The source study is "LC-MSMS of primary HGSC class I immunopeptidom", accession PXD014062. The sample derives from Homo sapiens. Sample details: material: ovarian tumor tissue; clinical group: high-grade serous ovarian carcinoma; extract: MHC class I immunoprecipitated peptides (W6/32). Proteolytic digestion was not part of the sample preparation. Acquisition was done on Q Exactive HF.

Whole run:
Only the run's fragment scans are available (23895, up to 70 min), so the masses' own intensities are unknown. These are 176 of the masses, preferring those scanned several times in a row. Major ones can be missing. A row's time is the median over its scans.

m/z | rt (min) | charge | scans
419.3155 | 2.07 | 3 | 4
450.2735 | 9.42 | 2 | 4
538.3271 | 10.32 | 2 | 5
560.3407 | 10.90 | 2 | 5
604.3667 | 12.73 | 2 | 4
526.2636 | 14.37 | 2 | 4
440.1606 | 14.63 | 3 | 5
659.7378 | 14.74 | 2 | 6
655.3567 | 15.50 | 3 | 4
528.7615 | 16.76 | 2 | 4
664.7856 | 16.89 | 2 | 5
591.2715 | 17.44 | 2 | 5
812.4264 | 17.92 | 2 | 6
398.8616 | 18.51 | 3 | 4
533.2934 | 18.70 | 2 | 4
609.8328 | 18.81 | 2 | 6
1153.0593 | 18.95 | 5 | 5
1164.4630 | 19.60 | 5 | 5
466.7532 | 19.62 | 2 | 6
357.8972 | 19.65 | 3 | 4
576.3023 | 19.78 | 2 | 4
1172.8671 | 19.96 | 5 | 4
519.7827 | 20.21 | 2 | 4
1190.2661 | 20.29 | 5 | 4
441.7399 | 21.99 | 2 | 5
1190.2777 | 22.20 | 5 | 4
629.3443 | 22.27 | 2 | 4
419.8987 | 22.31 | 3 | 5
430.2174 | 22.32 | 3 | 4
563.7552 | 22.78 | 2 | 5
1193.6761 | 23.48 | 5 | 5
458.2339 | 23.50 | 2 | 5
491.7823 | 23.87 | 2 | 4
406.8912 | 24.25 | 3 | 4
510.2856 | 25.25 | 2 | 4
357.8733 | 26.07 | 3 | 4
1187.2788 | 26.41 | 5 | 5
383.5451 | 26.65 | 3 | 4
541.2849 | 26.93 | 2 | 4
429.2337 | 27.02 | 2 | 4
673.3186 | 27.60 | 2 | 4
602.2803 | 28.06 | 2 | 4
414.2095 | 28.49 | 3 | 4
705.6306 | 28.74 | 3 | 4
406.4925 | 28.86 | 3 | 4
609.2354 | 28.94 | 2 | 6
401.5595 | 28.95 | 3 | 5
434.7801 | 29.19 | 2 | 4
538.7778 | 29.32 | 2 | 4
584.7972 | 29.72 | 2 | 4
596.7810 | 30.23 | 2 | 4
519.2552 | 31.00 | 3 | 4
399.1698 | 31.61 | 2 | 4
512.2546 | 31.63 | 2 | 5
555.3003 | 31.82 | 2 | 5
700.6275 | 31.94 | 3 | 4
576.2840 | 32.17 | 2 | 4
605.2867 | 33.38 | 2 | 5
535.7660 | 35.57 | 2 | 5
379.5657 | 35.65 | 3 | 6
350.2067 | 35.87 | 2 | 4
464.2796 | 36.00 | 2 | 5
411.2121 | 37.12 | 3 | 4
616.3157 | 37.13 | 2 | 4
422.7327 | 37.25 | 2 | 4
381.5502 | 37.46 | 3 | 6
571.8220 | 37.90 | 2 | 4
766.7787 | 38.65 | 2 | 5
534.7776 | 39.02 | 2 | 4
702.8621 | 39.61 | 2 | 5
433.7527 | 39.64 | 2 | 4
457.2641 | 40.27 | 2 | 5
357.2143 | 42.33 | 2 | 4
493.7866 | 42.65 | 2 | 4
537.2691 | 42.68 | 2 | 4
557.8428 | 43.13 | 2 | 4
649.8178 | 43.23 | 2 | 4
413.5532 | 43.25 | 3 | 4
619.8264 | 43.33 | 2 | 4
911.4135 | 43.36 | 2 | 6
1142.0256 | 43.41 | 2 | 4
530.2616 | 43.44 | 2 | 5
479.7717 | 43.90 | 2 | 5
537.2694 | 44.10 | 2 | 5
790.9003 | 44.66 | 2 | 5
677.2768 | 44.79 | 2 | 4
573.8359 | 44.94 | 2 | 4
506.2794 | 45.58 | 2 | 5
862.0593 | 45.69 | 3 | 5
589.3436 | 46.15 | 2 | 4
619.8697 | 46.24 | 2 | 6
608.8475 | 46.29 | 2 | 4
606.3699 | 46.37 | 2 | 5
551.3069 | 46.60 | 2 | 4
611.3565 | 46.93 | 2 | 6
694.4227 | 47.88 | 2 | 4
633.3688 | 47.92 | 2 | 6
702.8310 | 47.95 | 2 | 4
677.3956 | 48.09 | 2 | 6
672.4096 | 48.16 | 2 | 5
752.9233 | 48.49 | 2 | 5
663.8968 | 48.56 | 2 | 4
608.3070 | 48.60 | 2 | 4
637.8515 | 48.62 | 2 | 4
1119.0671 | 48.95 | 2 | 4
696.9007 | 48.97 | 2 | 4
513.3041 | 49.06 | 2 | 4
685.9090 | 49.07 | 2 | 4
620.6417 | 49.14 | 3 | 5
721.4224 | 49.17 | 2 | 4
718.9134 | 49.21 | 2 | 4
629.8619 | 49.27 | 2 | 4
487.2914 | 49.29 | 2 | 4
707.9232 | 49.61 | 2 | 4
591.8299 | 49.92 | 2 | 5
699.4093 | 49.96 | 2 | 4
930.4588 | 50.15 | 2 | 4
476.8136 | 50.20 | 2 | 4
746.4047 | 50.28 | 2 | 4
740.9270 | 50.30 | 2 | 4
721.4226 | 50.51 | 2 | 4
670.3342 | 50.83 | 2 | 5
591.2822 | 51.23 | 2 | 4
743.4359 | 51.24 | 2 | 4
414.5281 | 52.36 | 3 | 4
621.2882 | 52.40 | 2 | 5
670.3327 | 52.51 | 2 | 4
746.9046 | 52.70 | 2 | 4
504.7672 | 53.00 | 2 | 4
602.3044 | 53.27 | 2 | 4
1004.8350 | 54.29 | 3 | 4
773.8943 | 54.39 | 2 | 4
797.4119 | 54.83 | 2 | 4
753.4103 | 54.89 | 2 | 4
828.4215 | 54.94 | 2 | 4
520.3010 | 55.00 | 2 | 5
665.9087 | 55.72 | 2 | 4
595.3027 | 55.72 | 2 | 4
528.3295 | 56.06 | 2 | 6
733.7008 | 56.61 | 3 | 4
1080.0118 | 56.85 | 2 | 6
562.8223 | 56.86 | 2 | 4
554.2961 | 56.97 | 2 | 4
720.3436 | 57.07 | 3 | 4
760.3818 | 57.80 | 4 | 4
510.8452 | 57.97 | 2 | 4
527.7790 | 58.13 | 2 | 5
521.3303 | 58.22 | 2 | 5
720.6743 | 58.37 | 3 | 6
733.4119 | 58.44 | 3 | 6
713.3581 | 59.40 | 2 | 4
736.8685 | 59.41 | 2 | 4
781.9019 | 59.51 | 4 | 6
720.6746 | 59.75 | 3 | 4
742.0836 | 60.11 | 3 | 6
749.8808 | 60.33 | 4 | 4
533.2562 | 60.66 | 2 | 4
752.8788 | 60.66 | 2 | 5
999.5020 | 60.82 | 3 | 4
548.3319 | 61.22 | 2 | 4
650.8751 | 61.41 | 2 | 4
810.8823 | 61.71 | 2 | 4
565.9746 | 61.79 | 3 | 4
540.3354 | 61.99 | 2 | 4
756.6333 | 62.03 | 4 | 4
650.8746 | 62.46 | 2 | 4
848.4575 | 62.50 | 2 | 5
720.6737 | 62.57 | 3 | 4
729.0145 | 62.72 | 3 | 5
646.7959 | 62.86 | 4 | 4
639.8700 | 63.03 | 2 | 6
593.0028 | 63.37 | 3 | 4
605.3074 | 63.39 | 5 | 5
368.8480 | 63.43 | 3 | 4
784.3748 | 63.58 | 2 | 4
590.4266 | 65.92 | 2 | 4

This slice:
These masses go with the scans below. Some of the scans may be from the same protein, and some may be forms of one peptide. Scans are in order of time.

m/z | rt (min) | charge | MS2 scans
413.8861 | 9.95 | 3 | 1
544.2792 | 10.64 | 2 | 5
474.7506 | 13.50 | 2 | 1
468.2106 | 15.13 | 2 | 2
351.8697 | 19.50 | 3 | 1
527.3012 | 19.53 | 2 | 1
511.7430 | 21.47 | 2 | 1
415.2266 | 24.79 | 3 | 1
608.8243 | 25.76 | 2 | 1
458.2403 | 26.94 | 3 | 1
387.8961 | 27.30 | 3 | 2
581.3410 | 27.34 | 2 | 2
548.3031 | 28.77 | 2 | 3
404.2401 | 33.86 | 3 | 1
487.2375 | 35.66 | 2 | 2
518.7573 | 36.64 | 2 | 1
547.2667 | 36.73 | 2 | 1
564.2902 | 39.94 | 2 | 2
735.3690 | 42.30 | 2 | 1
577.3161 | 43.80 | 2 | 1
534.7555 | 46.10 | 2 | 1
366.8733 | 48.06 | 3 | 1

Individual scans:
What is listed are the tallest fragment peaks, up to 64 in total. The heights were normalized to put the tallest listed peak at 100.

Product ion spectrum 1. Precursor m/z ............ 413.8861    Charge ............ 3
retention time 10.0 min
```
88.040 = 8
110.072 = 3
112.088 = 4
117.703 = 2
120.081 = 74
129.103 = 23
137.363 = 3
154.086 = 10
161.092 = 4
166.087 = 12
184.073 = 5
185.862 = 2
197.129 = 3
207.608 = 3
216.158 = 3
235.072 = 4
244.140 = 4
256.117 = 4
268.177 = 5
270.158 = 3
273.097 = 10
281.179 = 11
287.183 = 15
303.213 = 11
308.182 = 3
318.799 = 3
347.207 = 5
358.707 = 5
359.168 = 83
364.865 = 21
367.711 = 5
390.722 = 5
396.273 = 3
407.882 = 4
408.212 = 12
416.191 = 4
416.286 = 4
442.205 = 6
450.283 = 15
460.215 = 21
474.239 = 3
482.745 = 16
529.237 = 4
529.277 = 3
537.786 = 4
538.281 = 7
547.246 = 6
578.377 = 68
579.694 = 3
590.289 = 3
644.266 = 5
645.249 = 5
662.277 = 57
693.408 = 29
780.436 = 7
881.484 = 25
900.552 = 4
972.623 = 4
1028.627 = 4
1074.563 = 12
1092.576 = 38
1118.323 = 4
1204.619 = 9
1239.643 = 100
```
Putative peptide: RSDTSDKRKF 99%
From: Interferon-induced GTP-binding protein Mx1 (MX1, P20591)
Ions assigned:
y1 166.09
y3 450.28
y4 578.38
y5 693.41
y5²⁺ 347.21
y6 780.44
y6²⁺ 390.72
y7 881.48
b2 244.14
b3 359.17
b4 460.22
b5 547.25
b6 662.28
b9 1074.56
b9²⁺ 537.79
y4-NH3²⁺ 281.18
b4-H2O 442.21
b5-H2O 529.24
b6-H2O 644.27
b6-NH3 645.25
b9-NH3²⁺ 529.28
prec-H2O³⁺ 407.88
prec-NH3³⁺ 408.21
prec 1239.64
immonium D 88.04
immonium R-NH3 112.09
immonium F 120.08

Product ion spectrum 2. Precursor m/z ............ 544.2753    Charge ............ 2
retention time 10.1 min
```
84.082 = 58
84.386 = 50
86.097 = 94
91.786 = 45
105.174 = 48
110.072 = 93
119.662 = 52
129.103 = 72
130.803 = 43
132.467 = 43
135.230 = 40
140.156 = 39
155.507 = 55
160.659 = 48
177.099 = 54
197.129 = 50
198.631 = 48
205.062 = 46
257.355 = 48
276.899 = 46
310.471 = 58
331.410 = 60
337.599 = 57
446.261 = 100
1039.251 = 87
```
Putative peptide: unidentified

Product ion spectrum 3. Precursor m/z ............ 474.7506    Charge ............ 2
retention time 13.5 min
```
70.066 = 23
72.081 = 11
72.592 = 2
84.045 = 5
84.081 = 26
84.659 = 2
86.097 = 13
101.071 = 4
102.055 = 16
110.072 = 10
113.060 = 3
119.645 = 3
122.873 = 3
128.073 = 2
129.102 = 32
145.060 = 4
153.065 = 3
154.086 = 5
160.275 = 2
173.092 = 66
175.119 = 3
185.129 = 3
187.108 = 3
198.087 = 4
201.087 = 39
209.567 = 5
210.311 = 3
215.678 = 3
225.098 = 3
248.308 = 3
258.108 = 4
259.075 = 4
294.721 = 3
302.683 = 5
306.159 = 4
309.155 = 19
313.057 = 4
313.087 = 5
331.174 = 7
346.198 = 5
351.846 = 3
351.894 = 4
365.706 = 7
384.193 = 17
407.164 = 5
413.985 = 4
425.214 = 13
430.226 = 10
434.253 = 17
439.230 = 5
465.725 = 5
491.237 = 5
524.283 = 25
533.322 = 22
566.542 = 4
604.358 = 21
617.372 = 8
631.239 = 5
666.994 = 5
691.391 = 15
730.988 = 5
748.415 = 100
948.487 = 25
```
Putative peptide: AEGSAVKRM 99%
From: Myocyte-specific enhancer factor 2D (MEF2D, Q14814)
Ions assigned:
y2 306.16
y3 434.25
y4 533.32
y5 604.36
y5²⁺ 302.68
y6 691.39
y6²⁺ 346.20
y7 748.42
y8²⁺ 439.23
b2 201.09
b3 258.11
y7-H2O²⁺ 365.71
y8-H2O²⁺ 430.23
a2 173.09
prec 948.49
internal GS 145.06
immonium V 72.08
immonium E-H2O 84.05
immonium K-NH3 84.08
immonium E 102.06

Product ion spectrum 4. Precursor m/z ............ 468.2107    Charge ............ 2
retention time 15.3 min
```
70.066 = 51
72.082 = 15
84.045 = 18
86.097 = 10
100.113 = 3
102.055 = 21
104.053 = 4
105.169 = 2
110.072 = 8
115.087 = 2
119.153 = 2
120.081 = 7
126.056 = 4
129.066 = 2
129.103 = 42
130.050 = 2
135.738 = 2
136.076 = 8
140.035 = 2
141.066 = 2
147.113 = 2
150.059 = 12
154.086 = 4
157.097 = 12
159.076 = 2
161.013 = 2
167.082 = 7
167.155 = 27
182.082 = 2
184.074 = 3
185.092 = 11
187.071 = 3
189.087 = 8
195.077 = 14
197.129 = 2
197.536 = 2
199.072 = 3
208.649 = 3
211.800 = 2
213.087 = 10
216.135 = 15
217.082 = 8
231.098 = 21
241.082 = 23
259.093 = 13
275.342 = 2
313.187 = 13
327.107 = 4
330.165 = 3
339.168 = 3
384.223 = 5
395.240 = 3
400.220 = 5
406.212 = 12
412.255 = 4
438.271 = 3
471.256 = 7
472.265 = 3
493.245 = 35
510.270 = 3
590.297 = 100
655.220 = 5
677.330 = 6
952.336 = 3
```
Putative peptide: EESPSKAGM 99%
From: Zinc finger protein AEBP2 (AEBP2, Q6ZN18)
Ions assigned:
y1 150.06
y4 406.21
y5 493.25
y6 590.30
y7 677.33
y7²⁺ 339.17
b2 259.09
y7-H2O²⁺ 330.17
b2-H2O 241.08
a1 102.06
a2 231.10
internal AG 129.07
internal SP-CO 157.10
internal SP-H2O 167.08
internal SP 185.09
internal ES-CO 189.09
internal ES-H2O 199.07
internal SK 216.14
internal ES 217.08
internal PSK 313.19
internal PSKA 384.22
internal SPSK 400.22
immonium P 70.07
immonium E-H2O 84.05
immonium M 104.05

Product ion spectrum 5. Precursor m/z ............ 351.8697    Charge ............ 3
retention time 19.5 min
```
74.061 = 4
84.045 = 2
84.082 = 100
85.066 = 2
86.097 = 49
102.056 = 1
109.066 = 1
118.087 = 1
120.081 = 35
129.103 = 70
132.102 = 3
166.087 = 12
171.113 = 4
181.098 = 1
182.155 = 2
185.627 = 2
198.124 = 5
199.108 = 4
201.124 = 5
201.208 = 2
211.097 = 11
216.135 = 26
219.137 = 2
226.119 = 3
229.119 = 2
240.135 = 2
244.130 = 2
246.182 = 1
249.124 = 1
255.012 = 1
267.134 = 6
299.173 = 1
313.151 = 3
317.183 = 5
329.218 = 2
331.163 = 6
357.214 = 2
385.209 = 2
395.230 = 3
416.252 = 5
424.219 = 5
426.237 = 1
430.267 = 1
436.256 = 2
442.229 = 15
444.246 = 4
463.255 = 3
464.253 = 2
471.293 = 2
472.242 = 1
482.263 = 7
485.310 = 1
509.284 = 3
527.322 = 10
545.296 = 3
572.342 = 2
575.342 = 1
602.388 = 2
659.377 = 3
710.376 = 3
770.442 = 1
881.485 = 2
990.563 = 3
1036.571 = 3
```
Putative peptide: KSKDISKTF 99%
From: Plastin-1 (PLS1, Q14651)
Ions assigned:
y1 166.09
y2 267.13
y3 395.23
y4 482.26
y6 710.38
y8²⁺ 463.26
b2 216.14
b5 572.34
b6 659.38
y2-H2O 249.12
y4-H2O 464.25
b2-H2O 198.12
b2-NH3 199.11
b4-NH3 442.23
b7-NH3 770.44
internal SKT-H2O 299.17
internal SKD-H2O 313.15
internal SKT 317.18
internal ISK 329.22
internal SKD 331.16
internal KDI 357.21
internal ISKT 430.27
internal SKDI 444.25
immonium T 74.06
immonium K-NH3 84.08
immonium L/I 86.10
immonium F 120.08

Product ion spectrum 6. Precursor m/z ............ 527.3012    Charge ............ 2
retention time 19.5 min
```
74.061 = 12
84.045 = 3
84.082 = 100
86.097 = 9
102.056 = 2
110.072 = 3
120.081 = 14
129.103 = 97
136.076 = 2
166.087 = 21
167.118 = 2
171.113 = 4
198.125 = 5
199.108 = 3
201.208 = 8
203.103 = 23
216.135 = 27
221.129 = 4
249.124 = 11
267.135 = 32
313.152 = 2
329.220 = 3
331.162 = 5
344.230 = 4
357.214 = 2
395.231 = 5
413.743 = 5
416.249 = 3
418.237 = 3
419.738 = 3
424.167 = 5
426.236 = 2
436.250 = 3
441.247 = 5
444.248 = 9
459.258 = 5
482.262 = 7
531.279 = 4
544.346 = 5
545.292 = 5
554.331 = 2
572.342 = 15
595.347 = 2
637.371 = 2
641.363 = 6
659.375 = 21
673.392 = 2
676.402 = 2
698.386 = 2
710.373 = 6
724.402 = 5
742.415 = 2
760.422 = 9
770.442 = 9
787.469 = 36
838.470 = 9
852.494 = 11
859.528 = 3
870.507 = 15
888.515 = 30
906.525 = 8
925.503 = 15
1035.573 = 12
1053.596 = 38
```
The same neutral mass as scan 5, at another charge and at about the same time. Recurring here: scan 5's b2, b5, b6, y1, y2, y3, y4 and y6.
Putative peptide: KSKDISKTF 99%
From: Plastin-1 (PLS1, Q14651)
Ions assigned:
y1 166.09
y2 267.14
y3 395.23
y4 482.26
y5 595.35
y6 710.37
y7 838.47
y7²⁺ 419.74
y8 925.50
b2 216.14
b3 344.23
b4 459.26
b5 572.34
b6 659.38
b7 787.47
b8 888.52
y2-H2O 249.12
b2-H2O 198.13
b2-NH3 199.11
b4-H2O 441.25
b4-H2O²⁺ 221.13
b5-H2O 554.33
b6-H2O 641.36
b7-NH3 770.44
b8-H2O 870.51
b8-NH3²⁺ 436.25
a5 544.35
prec 1053.60
internal SKD-H2O 313.15
internal ISK 329.22
internal SKD 331.16
internal KDI 357.21
internal SKDI 444.25
immonium T 74.06
immonium K-NH3 84.08
immonium L/I 86.10
immonium F 120.08

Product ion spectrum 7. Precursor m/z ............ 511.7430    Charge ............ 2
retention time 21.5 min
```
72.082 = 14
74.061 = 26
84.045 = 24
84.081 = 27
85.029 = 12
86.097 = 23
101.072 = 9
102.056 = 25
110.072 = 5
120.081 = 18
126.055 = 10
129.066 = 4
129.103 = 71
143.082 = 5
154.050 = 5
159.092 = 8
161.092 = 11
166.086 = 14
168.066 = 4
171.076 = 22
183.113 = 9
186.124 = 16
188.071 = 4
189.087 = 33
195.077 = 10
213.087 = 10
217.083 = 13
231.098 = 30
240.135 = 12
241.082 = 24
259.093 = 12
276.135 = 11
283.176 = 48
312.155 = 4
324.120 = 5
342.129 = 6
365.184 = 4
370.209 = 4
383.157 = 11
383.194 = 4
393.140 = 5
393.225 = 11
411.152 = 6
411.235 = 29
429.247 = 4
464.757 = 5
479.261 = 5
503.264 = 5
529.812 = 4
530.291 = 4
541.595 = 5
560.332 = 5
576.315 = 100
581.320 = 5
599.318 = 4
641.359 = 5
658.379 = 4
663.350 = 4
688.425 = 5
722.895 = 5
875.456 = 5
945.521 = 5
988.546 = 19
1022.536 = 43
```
Putative peptide: EETSPGKQF 95%
From: Trinucleotide repeat-containing gene 18 protein (TNRC18, O15417)
Ions assigned:
y1 166.09
y4 479.26
y4²⁺ 240.14
y5 576.32
y6 663.35
b2 259.09
y2-H2O 276.14
b2-H2O 241.08
b3-H2O 342.13
a1 102.06
a2 231.10
internal PGK 283.18
internal SPGK 370.21
internal PGKQ 411.24
immonium T 74.06
immonium E-H2O 84.05
immonium K-NH3 84.08
immonium Q 101.07
immonium F 120.08

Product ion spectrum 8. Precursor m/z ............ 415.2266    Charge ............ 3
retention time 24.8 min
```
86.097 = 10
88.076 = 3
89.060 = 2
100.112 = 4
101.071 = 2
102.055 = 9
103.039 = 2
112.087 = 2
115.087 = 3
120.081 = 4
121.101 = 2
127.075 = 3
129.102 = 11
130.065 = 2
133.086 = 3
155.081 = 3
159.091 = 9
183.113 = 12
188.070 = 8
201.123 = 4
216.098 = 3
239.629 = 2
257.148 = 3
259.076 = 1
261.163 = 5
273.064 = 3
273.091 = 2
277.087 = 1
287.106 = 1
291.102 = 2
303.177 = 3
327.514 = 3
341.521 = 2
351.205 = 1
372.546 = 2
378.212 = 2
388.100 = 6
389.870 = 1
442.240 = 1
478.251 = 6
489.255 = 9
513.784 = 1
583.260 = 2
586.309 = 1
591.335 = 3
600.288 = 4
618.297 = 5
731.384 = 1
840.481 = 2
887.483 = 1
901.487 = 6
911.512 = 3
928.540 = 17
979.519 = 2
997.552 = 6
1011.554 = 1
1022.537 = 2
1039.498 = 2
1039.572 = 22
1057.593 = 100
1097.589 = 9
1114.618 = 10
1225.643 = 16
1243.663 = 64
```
Putative peptide: EARRLEQRW 99%
From: Golgi resident protein GCP60 (ACBD3, Q9H3P7)
Ions assigned:
y3 489.26
y4 618.30
y5 731.38
y6 887.48
y8 1114.62
b4²⁺ 257.15
b6²⁺ 378.21
b7²⁺ 442.24
b8 1039.57
y4-H2O 600.29
y7-NH3²⁺ 513.78
y8-NH3 1097.59
b8-NH3 1022.54
a1 102.06
prec 1243.66
immonium L/I 86.10
immonium Q 101.07
immonium R-NH3 112.09
immonium W 159.09

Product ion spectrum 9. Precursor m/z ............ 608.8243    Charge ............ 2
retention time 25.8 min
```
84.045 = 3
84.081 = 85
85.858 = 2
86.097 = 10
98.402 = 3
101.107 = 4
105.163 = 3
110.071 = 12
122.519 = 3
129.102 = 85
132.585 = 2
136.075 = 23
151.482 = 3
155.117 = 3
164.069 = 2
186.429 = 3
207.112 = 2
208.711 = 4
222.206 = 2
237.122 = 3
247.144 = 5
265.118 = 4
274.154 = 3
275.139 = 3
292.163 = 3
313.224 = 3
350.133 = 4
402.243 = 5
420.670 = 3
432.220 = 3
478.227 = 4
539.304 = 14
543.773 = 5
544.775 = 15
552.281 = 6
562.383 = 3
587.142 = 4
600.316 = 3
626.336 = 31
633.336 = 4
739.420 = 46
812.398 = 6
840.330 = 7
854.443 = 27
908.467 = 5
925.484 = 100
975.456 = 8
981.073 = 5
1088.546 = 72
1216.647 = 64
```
Putative peptide: KYADLSHNRL 99%
From: Arginine--tRNA ligase, cytoplasmic (RARS1, P54136)
Ions assigned:
y3 402.24
y4 539.30
y5 626.34
y6 739.42
y7 854.44
y8 925.48
y9 1088.55
y9²⁺ 544.78
b2 292.16
b4 478.23
y8-NH3 908.47
b2-H2O 274.15
b2-NH3 275.14
a1 101.11
prec-NH3²⁺ 600.32
prec 1216.65
internal YAD 350.13
immonium K-NH3 84.08
immonium L/I 86.10
immonium H 110.07
immonium Y 136.08

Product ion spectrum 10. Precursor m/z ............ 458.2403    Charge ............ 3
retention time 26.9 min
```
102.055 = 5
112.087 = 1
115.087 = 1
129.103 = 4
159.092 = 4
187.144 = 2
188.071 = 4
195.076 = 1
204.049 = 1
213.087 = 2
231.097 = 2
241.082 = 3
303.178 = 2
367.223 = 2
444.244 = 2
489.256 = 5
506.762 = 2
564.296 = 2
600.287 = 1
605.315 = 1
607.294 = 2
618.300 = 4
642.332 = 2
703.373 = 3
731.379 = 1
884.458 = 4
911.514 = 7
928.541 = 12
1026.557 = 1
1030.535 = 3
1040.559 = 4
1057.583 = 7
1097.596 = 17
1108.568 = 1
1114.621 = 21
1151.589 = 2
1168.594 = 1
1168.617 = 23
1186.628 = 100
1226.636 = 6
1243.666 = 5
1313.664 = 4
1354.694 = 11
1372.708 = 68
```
Against scan 8, the neutral mass is about 129.04 Da heavier. The peaks in common include that scan's y3, y4, y5 and y8. Shifted by that mass, divided by the ion's charge: scan 8's b7²⁺ to 506.76 (b8²⁺ here), b8 to 1168.62 (b9 here).
Putative peptide: EEARRLEQRW 99%
From: Golgi resident protein GCP60 (ACBD3, Q9H3P7)
Ions assigned:
y3 489.26
y4 618.30
y5 731.38
y6²⁺ 444.24
y8 1114.62
y9 1243.67
b5 642.33
b7 884.46
b8²⁺ 506.76
b9 1168.62
y4-H2O 600.29
y7-NH3 1026.56
y8-NH3 1097.60
y9-NH3 1226.64
b2-H2O 241.08
b9-NH3 1151.59
a1 102.06
a2 231.10
prec 1372.71
immonium R-NH3 112.09
immonium W 159.09

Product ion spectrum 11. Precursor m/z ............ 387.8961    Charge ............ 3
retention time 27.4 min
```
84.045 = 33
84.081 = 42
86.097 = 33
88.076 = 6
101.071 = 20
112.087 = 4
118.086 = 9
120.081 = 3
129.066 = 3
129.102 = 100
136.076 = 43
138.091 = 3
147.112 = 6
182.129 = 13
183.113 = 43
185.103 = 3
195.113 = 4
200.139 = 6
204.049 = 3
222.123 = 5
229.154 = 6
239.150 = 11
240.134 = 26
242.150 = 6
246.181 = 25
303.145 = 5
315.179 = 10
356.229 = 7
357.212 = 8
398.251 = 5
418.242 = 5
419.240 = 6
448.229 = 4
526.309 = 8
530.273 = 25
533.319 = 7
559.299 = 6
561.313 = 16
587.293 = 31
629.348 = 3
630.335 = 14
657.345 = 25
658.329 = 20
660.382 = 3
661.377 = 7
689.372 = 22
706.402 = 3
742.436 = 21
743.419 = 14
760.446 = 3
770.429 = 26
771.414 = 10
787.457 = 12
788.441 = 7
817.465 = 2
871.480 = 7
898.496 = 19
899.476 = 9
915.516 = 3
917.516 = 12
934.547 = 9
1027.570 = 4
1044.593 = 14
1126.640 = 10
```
Putative peptide: QVYRGALQKV 90%
From: Interferon-induced GTP-binding protein Mx1 (MX1, P20591)
Ions assigned:
y1 118.09
y2 246.18
y8 934.55
b7 788.44
b9 1044.59
y2-NH3 229.15
y3-H2O 356.23
y3-NH3 357.21
y8-NH3 917.52
b4-NH3 530.27
b5-NH3 587.29
b6-H2O 657.35
b6-NH3 658.33
b7-H2O 770.43
b7-NH3 771.41
b8-H2O 898.50
b8-NH3 899.48
b9-NH3 1027.57
a1 101.07
a2 200.14
a7 760.45
internal GA 129.07
internal LQ 242.15
internal RGAL 398.25
internal VYR 419.24
internal YRGA 448.23
immonium Q-NH3 84.05
immonium K-NH3 84.08
immonium L/I 86.10
immonium R-NH3 112.09
immonium Y 136.08

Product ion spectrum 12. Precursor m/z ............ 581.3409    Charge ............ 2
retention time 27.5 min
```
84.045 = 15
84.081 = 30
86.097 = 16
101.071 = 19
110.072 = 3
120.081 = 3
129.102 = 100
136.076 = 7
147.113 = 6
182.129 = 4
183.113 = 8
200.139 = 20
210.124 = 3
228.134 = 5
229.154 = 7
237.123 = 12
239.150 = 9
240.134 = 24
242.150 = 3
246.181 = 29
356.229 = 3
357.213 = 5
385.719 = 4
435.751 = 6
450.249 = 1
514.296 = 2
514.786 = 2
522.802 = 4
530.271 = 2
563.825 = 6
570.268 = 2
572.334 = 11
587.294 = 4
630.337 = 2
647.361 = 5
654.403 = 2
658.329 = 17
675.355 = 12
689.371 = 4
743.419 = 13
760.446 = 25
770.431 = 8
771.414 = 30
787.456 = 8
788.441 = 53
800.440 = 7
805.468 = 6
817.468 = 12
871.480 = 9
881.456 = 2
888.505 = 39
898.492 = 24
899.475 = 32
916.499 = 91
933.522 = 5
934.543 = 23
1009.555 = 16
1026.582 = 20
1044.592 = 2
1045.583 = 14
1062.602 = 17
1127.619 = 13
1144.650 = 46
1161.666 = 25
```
Same neutral mass as scan 11, at another charge and at about the same time. The peaks in common include scan 11's b7, b9, y2 and y8.
Putative peptide: QVYRGALQKV 99%
From: Interferon-induced GTP-binding protein Mx1 (MX1, P20591)
Ions assigned:
y2 246.18
y8 934.54
b2 228.13
b6 675.36
b7 788.44
b8 916.50
b9 1044.59
b9²⁺ 522.80
y2-NH3 229.15
y3-H2O 356.23
y3-NH3 357.21
b2-H2O 210.12
b4-NH3 530.27
b5-NH3 587.29
b6-NH3 658.33
b7-H2O 770.43
b7-NH3 771.41
b7-H2O²⁺ 385.72
b8-H2O 898.49
b8-NH3 899.48
b9-H2O 1026.58
a1 101.07
a2 200.14
a6 647.36
a7 760.45
a8 888.51
prec-H2O²⁺ 572.33
prec 1161.67
internal LQ 242.15
immonium Q-NH3 84.05
immonium K-NH3 84.08
immonium L/I 86.10
immonium Y 136.08

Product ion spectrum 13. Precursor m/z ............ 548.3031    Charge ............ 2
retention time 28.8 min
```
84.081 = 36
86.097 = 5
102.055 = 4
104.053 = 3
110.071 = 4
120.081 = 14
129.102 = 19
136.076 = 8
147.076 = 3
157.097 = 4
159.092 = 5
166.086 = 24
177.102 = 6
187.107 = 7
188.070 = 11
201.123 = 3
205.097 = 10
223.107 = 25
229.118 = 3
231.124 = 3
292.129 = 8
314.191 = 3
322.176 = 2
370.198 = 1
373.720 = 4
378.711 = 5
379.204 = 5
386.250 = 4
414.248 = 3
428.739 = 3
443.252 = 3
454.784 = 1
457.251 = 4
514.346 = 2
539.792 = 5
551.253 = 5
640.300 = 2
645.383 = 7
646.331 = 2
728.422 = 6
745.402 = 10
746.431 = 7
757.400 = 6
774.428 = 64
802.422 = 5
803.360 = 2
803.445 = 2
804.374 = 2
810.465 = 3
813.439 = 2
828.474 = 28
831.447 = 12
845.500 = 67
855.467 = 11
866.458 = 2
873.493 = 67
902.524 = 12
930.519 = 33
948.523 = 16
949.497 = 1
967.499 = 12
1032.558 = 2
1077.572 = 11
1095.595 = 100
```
Putative peptide: KTRKMEVGF 99%
From: Trinucleotide repeat-containing gene 18 protein (TNRC18, O15417)
Ions assigned:
y1 166.09
y2 223.11
y3 322.18
y7 866.46
y8 967.50
b3 386.25
b4 514.35
b5 645.38
b6 774.43
b7 873.49
b8 930.52
y2-H2O 205.10
y8-H2O 949.50
b5-H2O²⁺ 314.19
b6-NH3 757.40
b6-H2O²⁺ 378.71
b6-NH3²⁺ 379.20
b7-NH3²⁺ 428.74
b8-NH3²⁺ 457.25
a6 746.43
a7 845.50
a8 902.52
prec-NH3²⁺ 539.79
prec 1095.60
immonium K-NH3 84.08
immonium E 102.06
immonium M 104.05
immonium F 120.08

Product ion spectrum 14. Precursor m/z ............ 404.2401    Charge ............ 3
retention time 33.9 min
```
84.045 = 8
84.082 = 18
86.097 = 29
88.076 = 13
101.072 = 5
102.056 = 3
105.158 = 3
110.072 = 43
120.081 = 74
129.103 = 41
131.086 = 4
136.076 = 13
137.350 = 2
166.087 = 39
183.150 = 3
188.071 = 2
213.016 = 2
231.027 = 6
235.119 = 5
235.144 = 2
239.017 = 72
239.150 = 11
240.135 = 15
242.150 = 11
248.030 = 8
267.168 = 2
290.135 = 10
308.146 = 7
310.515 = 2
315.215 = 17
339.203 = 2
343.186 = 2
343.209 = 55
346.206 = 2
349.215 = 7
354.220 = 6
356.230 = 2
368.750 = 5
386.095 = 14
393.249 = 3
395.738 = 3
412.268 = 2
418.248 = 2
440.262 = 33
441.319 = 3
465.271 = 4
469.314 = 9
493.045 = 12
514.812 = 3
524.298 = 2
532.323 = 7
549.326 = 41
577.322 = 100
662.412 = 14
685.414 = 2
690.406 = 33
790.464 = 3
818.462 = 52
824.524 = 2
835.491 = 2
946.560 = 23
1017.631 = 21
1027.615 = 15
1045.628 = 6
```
Putative peptide: RSVPHLQKVF 99%
From: Annexin A2 (ANXA2, P07355) (or a close relative)
Ions assigned:
y1 166.09
y3 393.25
b3 343.21
b4 440.26
b5 577.32
b6 690.41
b7 818.46
b8 946.56
b9 1045.63
b8-NH3²⁺ 465.27
b9-H2O 1027.62
a3 315.22
a4 412.27
a5 549.33
a6 662.41
a7 790.46
a9 1017.63
internal PH 235.12
internal LQ 242.15
internal QKV 356.23
internal LQKV 469.31
immonium Q-NH3 84.05
immonium K-NH3 84.08
immonium L/I 86.10
immonium Q 101.07
immonium H 110.07
immonium F 120.08

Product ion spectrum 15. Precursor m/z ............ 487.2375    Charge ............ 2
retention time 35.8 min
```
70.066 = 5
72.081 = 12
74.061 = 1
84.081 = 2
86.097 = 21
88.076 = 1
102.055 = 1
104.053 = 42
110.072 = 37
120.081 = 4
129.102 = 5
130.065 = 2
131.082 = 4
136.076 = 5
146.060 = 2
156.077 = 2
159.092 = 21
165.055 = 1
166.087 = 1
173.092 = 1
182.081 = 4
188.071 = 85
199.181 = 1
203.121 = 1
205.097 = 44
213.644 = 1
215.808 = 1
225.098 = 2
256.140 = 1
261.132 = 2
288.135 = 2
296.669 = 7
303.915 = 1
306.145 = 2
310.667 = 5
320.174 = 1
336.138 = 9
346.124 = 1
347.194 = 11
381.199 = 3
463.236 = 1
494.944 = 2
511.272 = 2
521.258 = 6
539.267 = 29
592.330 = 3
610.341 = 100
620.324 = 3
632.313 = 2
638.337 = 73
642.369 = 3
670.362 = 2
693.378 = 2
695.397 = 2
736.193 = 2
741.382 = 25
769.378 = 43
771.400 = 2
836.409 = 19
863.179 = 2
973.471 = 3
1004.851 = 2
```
Putative peptide: HSRASVMW 99%
From: E3 ubiquitin-protein ligase RNF144B (RNF144B, Q7Z419)
Ions assigned:
y1 205.10
y2 336.14
y7 836.41
b2 225.10
b3 381.20
b5 539.27
b6 638.34
b7 769.38
b5-H2O 521.26
b5-H2O²⁺ 261.13
b6-H2O 620.32
b6-H2O²⁺ 310.67
a5 511.27
a6 610.34
a7 741.38
prec 973.47
immonium V 72.08
immonium M 104.05
immonium H 110.07
immonium W 159.09

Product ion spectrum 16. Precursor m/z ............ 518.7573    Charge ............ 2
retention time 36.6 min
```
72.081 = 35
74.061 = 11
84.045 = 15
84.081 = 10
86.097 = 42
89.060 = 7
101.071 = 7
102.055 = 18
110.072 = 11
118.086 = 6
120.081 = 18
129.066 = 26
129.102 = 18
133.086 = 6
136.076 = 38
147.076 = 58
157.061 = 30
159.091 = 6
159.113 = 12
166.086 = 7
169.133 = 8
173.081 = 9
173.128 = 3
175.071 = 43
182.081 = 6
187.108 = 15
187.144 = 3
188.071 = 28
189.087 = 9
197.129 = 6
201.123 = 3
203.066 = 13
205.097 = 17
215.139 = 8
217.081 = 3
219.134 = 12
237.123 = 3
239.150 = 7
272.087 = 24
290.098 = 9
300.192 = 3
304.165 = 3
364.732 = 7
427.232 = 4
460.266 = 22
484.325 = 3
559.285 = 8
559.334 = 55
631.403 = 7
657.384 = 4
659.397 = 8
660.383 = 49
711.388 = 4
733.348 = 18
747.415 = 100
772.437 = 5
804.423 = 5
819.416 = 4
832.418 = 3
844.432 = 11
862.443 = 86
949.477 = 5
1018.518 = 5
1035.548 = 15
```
Putative peptide: SSDSTVRVW 99%
From: F-box/WD repeat-containing protein 11 (FBXW11, Q9UKB1) (or a close relative)
Ions assigned:
y1 205.10
y2 304.17
y3 460.27
y4 559.33
y5 660.38
y6 747.42
y7 862.44
y8 949.48
b2 175.07
b3 290.10
b7 733.35
b8 832.42
y7-H2O 844.43
b2-H2O 157.06
b3-H2O 272.09
a2 147.08
a8 804.42
internal TV-CO 173.13
internal ST 189.09
internal TV 201.12
internal SD 203.07
immonium V 72.08
immonium T 74.06
immonium W 159.09

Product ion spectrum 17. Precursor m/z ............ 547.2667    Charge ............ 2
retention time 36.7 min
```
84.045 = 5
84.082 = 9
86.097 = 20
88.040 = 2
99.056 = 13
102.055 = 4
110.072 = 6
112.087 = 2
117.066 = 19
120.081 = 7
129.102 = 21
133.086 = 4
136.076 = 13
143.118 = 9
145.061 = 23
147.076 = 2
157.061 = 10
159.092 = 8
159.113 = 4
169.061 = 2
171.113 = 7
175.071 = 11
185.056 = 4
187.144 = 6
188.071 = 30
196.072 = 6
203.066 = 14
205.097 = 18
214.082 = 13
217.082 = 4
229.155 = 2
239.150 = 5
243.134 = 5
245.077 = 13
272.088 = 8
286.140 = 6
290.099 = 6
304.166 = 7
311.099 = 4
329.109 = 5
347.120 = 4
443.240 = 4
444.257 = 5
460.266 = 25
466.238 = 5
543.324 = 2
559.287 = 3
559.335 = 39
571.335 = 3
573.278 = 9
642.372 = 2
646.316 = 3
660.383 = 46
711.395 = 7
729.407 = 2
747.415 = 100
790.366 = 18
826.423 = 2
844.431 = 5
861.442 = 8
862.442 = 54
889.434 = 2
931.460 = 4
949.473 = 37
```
Relative to scan 16, this peptide measures about 57.02 Da heavier. Recurring here: that scan's y1, y2, y3, y4, y5, y6, y7 and y8. Moved by the same mass: scan 16's b3 to 347.12 (b4 here), b7 to 790.37 (b8 here), b8 to 889.43 (b9 here).
Putative peptide: GSSDSTVRVW 99%
From: F-box/WD repeat-containing protein 11 (FBXW11, Q9UKB1) (or a close relative)
Ions assigned:
y1 205.10
y2 304.17
y3 460.27
y4 559.34
y5 660.38
y6 747.42
y7 862.44
y8 949.47
b2 145.06
b4 347.12
b8 790.37
b9 889.43
y3-NH3 443.24
y5-H2O 642.37
y6-H2O 729.41
y7-H2O 844.43
y8-H2O 931.46
y8-H2O²⁺ 466.24
b3-H2O 214.08
b4-H2O 329.11
a2 117.07
a9 861.44
internal SS-CO 147.08
internal SS-H2O 157.06
internal SS 175.07
internal SD-H2O 185.06
internal SD 203.07
internal SSD-H2O 272.09
internal SSD 290.10
internal STVR 444.26
immonium D 88.04
immonium R-NH3 112.09
immonium W 159.09

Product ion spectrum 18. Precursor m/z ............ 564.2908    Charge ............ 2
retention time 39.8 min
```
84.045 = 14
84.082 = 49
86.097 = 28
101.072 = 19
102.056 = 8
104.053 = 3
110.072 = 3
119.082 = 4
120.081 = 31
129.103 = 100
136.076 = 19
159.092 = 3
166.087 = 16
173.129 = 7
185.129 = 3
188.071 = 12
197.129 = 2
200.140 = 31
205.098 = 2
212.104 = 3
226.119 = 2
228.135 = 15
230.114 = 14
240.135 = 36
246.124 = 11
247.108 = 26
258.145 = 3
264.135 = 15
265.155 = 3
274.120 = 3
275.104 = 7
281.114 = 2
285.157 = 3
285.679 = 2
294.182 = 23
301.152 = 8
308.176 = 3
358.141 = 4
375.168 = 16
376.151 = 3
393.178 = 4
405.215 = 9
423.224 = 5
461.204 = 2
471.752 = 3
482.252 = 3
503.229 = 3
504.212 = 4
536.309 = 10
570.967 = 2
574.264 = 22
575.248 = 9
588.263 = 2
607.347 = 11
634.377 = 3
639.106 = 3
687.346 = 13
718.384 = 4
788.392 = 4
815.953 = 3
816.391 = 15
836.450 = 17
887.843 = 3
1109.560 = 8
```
Putative peptide: QYTQALEKF 99%
From: Arf-GAP with SH3 domain, ANK repeat and PH domain-containing protein 2 (ASAP2, O43150)
Ions assigned:
y1 166.09
y2 294.18
y3 423.22
y4 536.31
y5 607.35
y7 836.45
b3 393.18
y3-H2O 405.22
y6-NH3 718.38
b2-H2O 274.12
b2-NH3 275.10
b3-H2O 375.17
b3-NH3 376.15
b4-H2O 503.23
b4-NH3 504.21
b5-H2O 574.26
b5-NH3 575.25
b6-H2O 687.35
b7-H2O 816.39
a1 101.07
a2 264.14
internal AL 185.13
internal TQ-H2O 212.10
internal TQ 230.11
internal EK-H2O 240.14
internal EK 258.15
internal TQA 301.15
immonium E-H2O 84.05
immonium K-NH3 84.08
immonium L/I 86.10
immonium E 102.06
immonium F 120.08
immonium Y 136.08

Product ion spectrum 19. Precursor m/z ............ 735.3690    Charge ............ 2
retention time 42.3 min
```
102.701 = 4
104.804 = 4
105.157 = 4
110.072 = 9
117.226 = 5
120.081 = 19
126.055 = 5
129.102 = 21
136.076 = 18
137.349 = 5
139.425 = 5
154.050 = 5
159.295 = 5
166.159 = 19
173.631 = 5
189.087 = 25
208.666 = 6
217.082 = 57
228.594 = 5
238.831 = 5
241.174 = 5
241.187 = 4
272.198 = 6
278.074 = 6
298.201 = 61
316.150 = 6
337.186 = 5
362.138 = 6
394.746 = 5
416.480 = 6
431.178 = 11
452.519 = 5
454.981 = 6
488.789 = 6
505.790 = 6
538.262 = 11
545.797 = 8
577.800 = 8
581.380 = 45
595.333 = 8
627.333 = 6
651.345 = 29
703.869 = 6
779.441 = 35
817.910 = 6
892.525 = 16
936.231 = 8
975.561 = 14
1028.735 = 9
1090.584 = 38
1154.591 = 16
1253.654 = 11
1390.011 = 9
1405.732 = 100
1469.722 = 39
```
Putative peptide: SEVDM[Oxidation]LKIRSEF 99%
From: Annexin A2 (ANXA2, P07355) (or a close relative)
Ions assigned:
y4 538.26
y5 651.35
y6 779.44
y7 892.53
y9 1154.59
y9²⁺ 577.80
y10 1253.65
y10²⁺ 627.33
b2 217.08
b3 316.15
b4 431.18
y8-CH4SO 975.56
y9-CH4SO 1090.58
y9-CH4SO²⁺ 545.80
y10-CH4SO²⁺ 595.33
a2 189.09
prec 1469.72
internal VDM[Oxidation] 362.14
immonium F 120.08

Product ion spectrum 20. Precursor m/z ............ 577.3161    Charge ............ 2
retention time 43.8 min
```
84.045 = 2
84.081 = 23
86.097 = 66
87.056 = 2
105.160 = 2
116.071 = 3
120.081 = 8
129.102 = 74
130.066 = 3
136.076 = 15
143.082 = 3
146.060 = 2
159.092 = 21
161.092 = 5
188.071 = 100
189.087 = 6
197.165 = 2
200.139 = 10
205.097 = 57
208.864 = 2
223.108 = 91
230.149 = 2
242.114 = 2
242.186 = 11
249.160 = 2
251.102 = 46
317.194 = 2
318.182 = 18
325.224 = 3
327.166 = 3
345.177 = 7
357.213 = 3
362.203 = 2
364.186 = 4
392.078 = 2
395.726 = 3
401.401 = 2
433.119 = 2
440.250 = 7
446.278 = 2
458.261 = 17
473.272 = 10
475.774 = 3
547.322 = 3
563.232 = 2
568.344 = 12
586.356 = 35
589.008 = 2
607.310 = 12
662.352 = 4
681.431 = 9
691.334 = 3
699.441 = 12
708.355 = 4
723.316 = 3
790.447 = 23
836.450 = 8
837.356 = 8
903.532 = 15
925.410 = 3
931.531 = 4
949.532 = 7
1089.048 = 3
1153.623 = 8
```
Putative peptide: SYLKDTKLW 99%
From: Serine/threonine-protein kinase 24 (STK24, Q9Y6E0)
Ions assigned:
y1 205.10
y2 318.18
y3 446.28
y4 547.32
y5 662.35
y6 790.45
y6²⁺ 395.73
y7 903.53
b2 251.10
b3 364.19
b5 607.31
b6 708.36
b7 836.45
b8 949.53
b6-NH3 691.33
b8-H2O 931.53
a2 223.11
prec 1153.62
internal TK 230.15
internal LK 242.19
internal KDT-H2O 327.17
internal KDT 345.18
internal LKD 357.21
internal LKDT 458.26
internal KDTK 473.27
immonium K-NH3 84.08
immonium L/I 86.10
immonium Y 136.08
immonium W 159.09

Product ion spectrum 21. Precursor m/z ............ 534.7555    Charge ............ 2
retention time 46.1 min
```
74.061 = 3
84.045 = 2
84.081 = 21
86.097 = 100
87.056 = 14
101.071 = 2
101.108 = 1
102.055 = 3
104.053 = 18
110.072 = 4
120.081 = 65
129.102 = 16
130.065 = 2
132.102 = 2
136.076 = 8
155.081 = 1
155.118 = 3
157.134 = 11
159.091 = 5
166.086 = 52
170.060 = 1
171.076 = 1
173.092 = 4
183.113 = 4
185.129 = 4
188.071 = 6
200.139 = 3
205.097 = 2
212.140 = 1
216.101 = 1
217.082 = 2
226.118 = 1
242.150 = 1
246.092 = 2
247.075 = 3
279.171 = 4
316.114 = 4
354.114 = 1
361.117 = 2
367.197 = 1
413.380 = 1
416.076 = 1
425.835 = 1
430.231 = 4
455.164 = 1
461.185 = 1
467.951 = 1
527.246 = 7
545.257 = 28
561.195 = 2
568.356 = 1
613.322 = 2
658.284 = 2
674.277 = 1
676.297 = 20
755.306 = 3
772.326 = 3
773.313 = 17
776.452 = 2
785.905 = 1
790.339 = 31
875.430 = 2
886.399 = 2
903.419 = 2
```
Putative peptide: KTAEDMNLF 99%
From: Acyl-CoA 6-desaturase (FADS2, O95864)
Ions assigned:
y1 166.09
y2 279.17
b4 430.23
b5 545.26
b6 676.30
b7 790.34
b8 903.42
b2-H2O 212.14
b5-H2O 527.25
b6-H2O 658.28
b7-H2O 772.33
b7-NH3 773.31
b8-NH3 886.40
a1 101.11
a8 875.43
internal TA-H2O 155.08
internal TA 173.09
internal MN 246.09
internal DM 247.08
internal AED 316.11
internal DMN 361.12
immonium T 74.06
immonium E-H2O 84.05
immonium K-NH3 84.08
immonium L/I 86.10
immonium N 87.06
immonium E 102.06
immonium M 104.05
immonium F 120.08

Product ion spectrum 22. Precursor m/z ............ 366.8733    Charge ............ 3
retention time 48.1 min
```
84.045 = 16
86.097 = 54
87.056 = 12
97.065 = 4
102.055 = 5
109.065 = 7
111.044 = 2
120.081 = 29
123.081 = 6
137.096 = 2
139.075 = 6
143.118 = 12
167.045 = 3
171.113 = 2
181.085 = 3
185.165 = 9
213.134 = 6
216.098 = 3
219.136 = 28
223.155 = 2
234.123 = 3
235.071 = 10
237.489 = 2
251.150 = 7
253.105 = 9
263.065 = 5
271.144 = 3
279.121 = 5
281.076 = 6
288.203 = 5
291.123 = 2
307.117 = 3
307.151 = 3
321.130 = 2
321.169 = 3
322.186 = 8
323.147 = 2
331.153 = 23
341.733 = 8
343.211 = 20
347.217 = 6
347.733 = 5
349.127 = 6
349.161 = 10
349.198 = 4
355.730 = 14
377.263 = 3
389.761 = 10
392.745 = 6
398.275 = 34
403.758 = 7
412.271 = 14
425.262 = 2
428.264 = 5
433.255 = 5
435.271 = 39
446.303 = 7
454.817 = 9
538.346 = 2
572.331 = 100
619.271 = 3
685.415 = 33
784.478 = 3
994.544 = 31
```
Putative peptide: NEAVLHLRF 99%
From: F-box/WD repeat-containing protein 11 (FBXW11, Q9UKB1)
Ions assigned:
y2 322.19
y3 435.27
y4 572.33
y5 685.42
y5²⁺ 343.21
y6 784.48
y6²⁺ 392.75
y7²⁺ 428.26
a1 87.06
a2 216.10
internal AV-CO 143.12
internal AV 171.11
internal LH-CO 223.16
internal LH 251.15
immonium E-H2O 84.05
immonium L/I 86.10
immonium E 102.06
immonium F 120.08

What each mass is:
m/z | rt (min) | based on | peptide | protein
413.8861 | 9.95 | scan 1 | RSDTSDKRKF | MX1
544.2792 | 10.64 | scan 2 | unassigned | -
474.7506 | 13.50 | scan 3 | AEGSAVKRM | MEF2D
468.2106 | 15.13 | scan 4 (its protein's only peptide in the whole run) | EESPSKAGM | AEBP2 (rests on one peptide)
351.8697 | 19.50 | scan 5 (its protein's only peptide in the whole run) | KSKDISKTF | PLS1 (rests on one peptide)
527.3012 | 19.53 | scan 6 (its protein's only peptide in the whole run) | KSKDISKTF | PLS1 (rests on one peptide)
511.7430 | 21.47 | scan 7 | EETSPGKQF | TNRC18
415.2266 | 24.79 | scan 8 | EARRLEQRW | ACBD3
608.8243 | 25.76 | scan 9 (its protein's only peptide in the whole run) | KYADLSHNRL | RARS1 (rests on one peptide)
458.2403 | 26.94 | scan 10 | EEARRLEQRW | ACBD3
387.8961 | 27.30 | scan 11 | QVYRGALQKV | MX1
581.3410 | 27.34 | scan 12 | QVYRGALQKV | MX1
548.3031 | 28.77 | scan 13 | KTRKMEVGF | TNRC18
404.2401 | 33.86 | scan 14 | RSVPHLQKVF | ANXA2 (or a close relative)
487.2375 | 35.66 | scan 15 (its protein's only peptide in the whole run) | HSRASVMW | RNF144B (rests on one peptide)
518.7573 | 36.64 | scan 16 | SSDSTVRVW | FBXW11 (or a close relative)
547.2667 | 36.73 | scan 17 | GSSDSTVRVW | FBXW11 (or a close relative)
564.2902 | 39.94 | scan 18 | QYTQALEKF | ASAP2
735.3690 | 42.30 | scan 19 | SEVDM[Oxidation]LKIRSEF | ANXA2 (or a close relative)
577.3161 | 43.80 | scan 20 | SYLKDTKLW | STK24
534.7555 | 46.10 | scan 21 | KTAEDMNLF | FADS2
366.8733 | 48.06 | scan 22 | NEAVLHLRF | FBXW11

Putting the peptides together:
- Scans 1, 11 and 12: 2 peptides of Interferon-induced GTP-binding protein Mx1 (MX1, P20591). These scans cover residues 536-545 and 633-642 of its 662 residues.
- Scans 7 and 13: 2 peptides of Trinucleotide repeat-containing gene 18 protein (TNRC18, O15417). These scans cover residues 1701-1709 and 2863-2871 of its 2968 residues.
- Scans 8 and 10: 2 peptides of Golgi resident protein GCP60 (ACBD3, Q9H3P7). These scans cover residues 70-79 of its 528 residues.
- Scans 14 and 19: 2 peptides of Annexin A2 (ANXA2, P07355). These scans cover residues 220-229 and 296-307 of its 339 residues. Each could also come from a close relative.
- Scans 16, 17 and 22: 3 peptides of F-box/WD repeat-containing protein 11 (FBXW11, Q9UKB1). These scans cover residues 296-305 and 320-328 of its 542 residues. 2 of the peptides could also come from a close relative.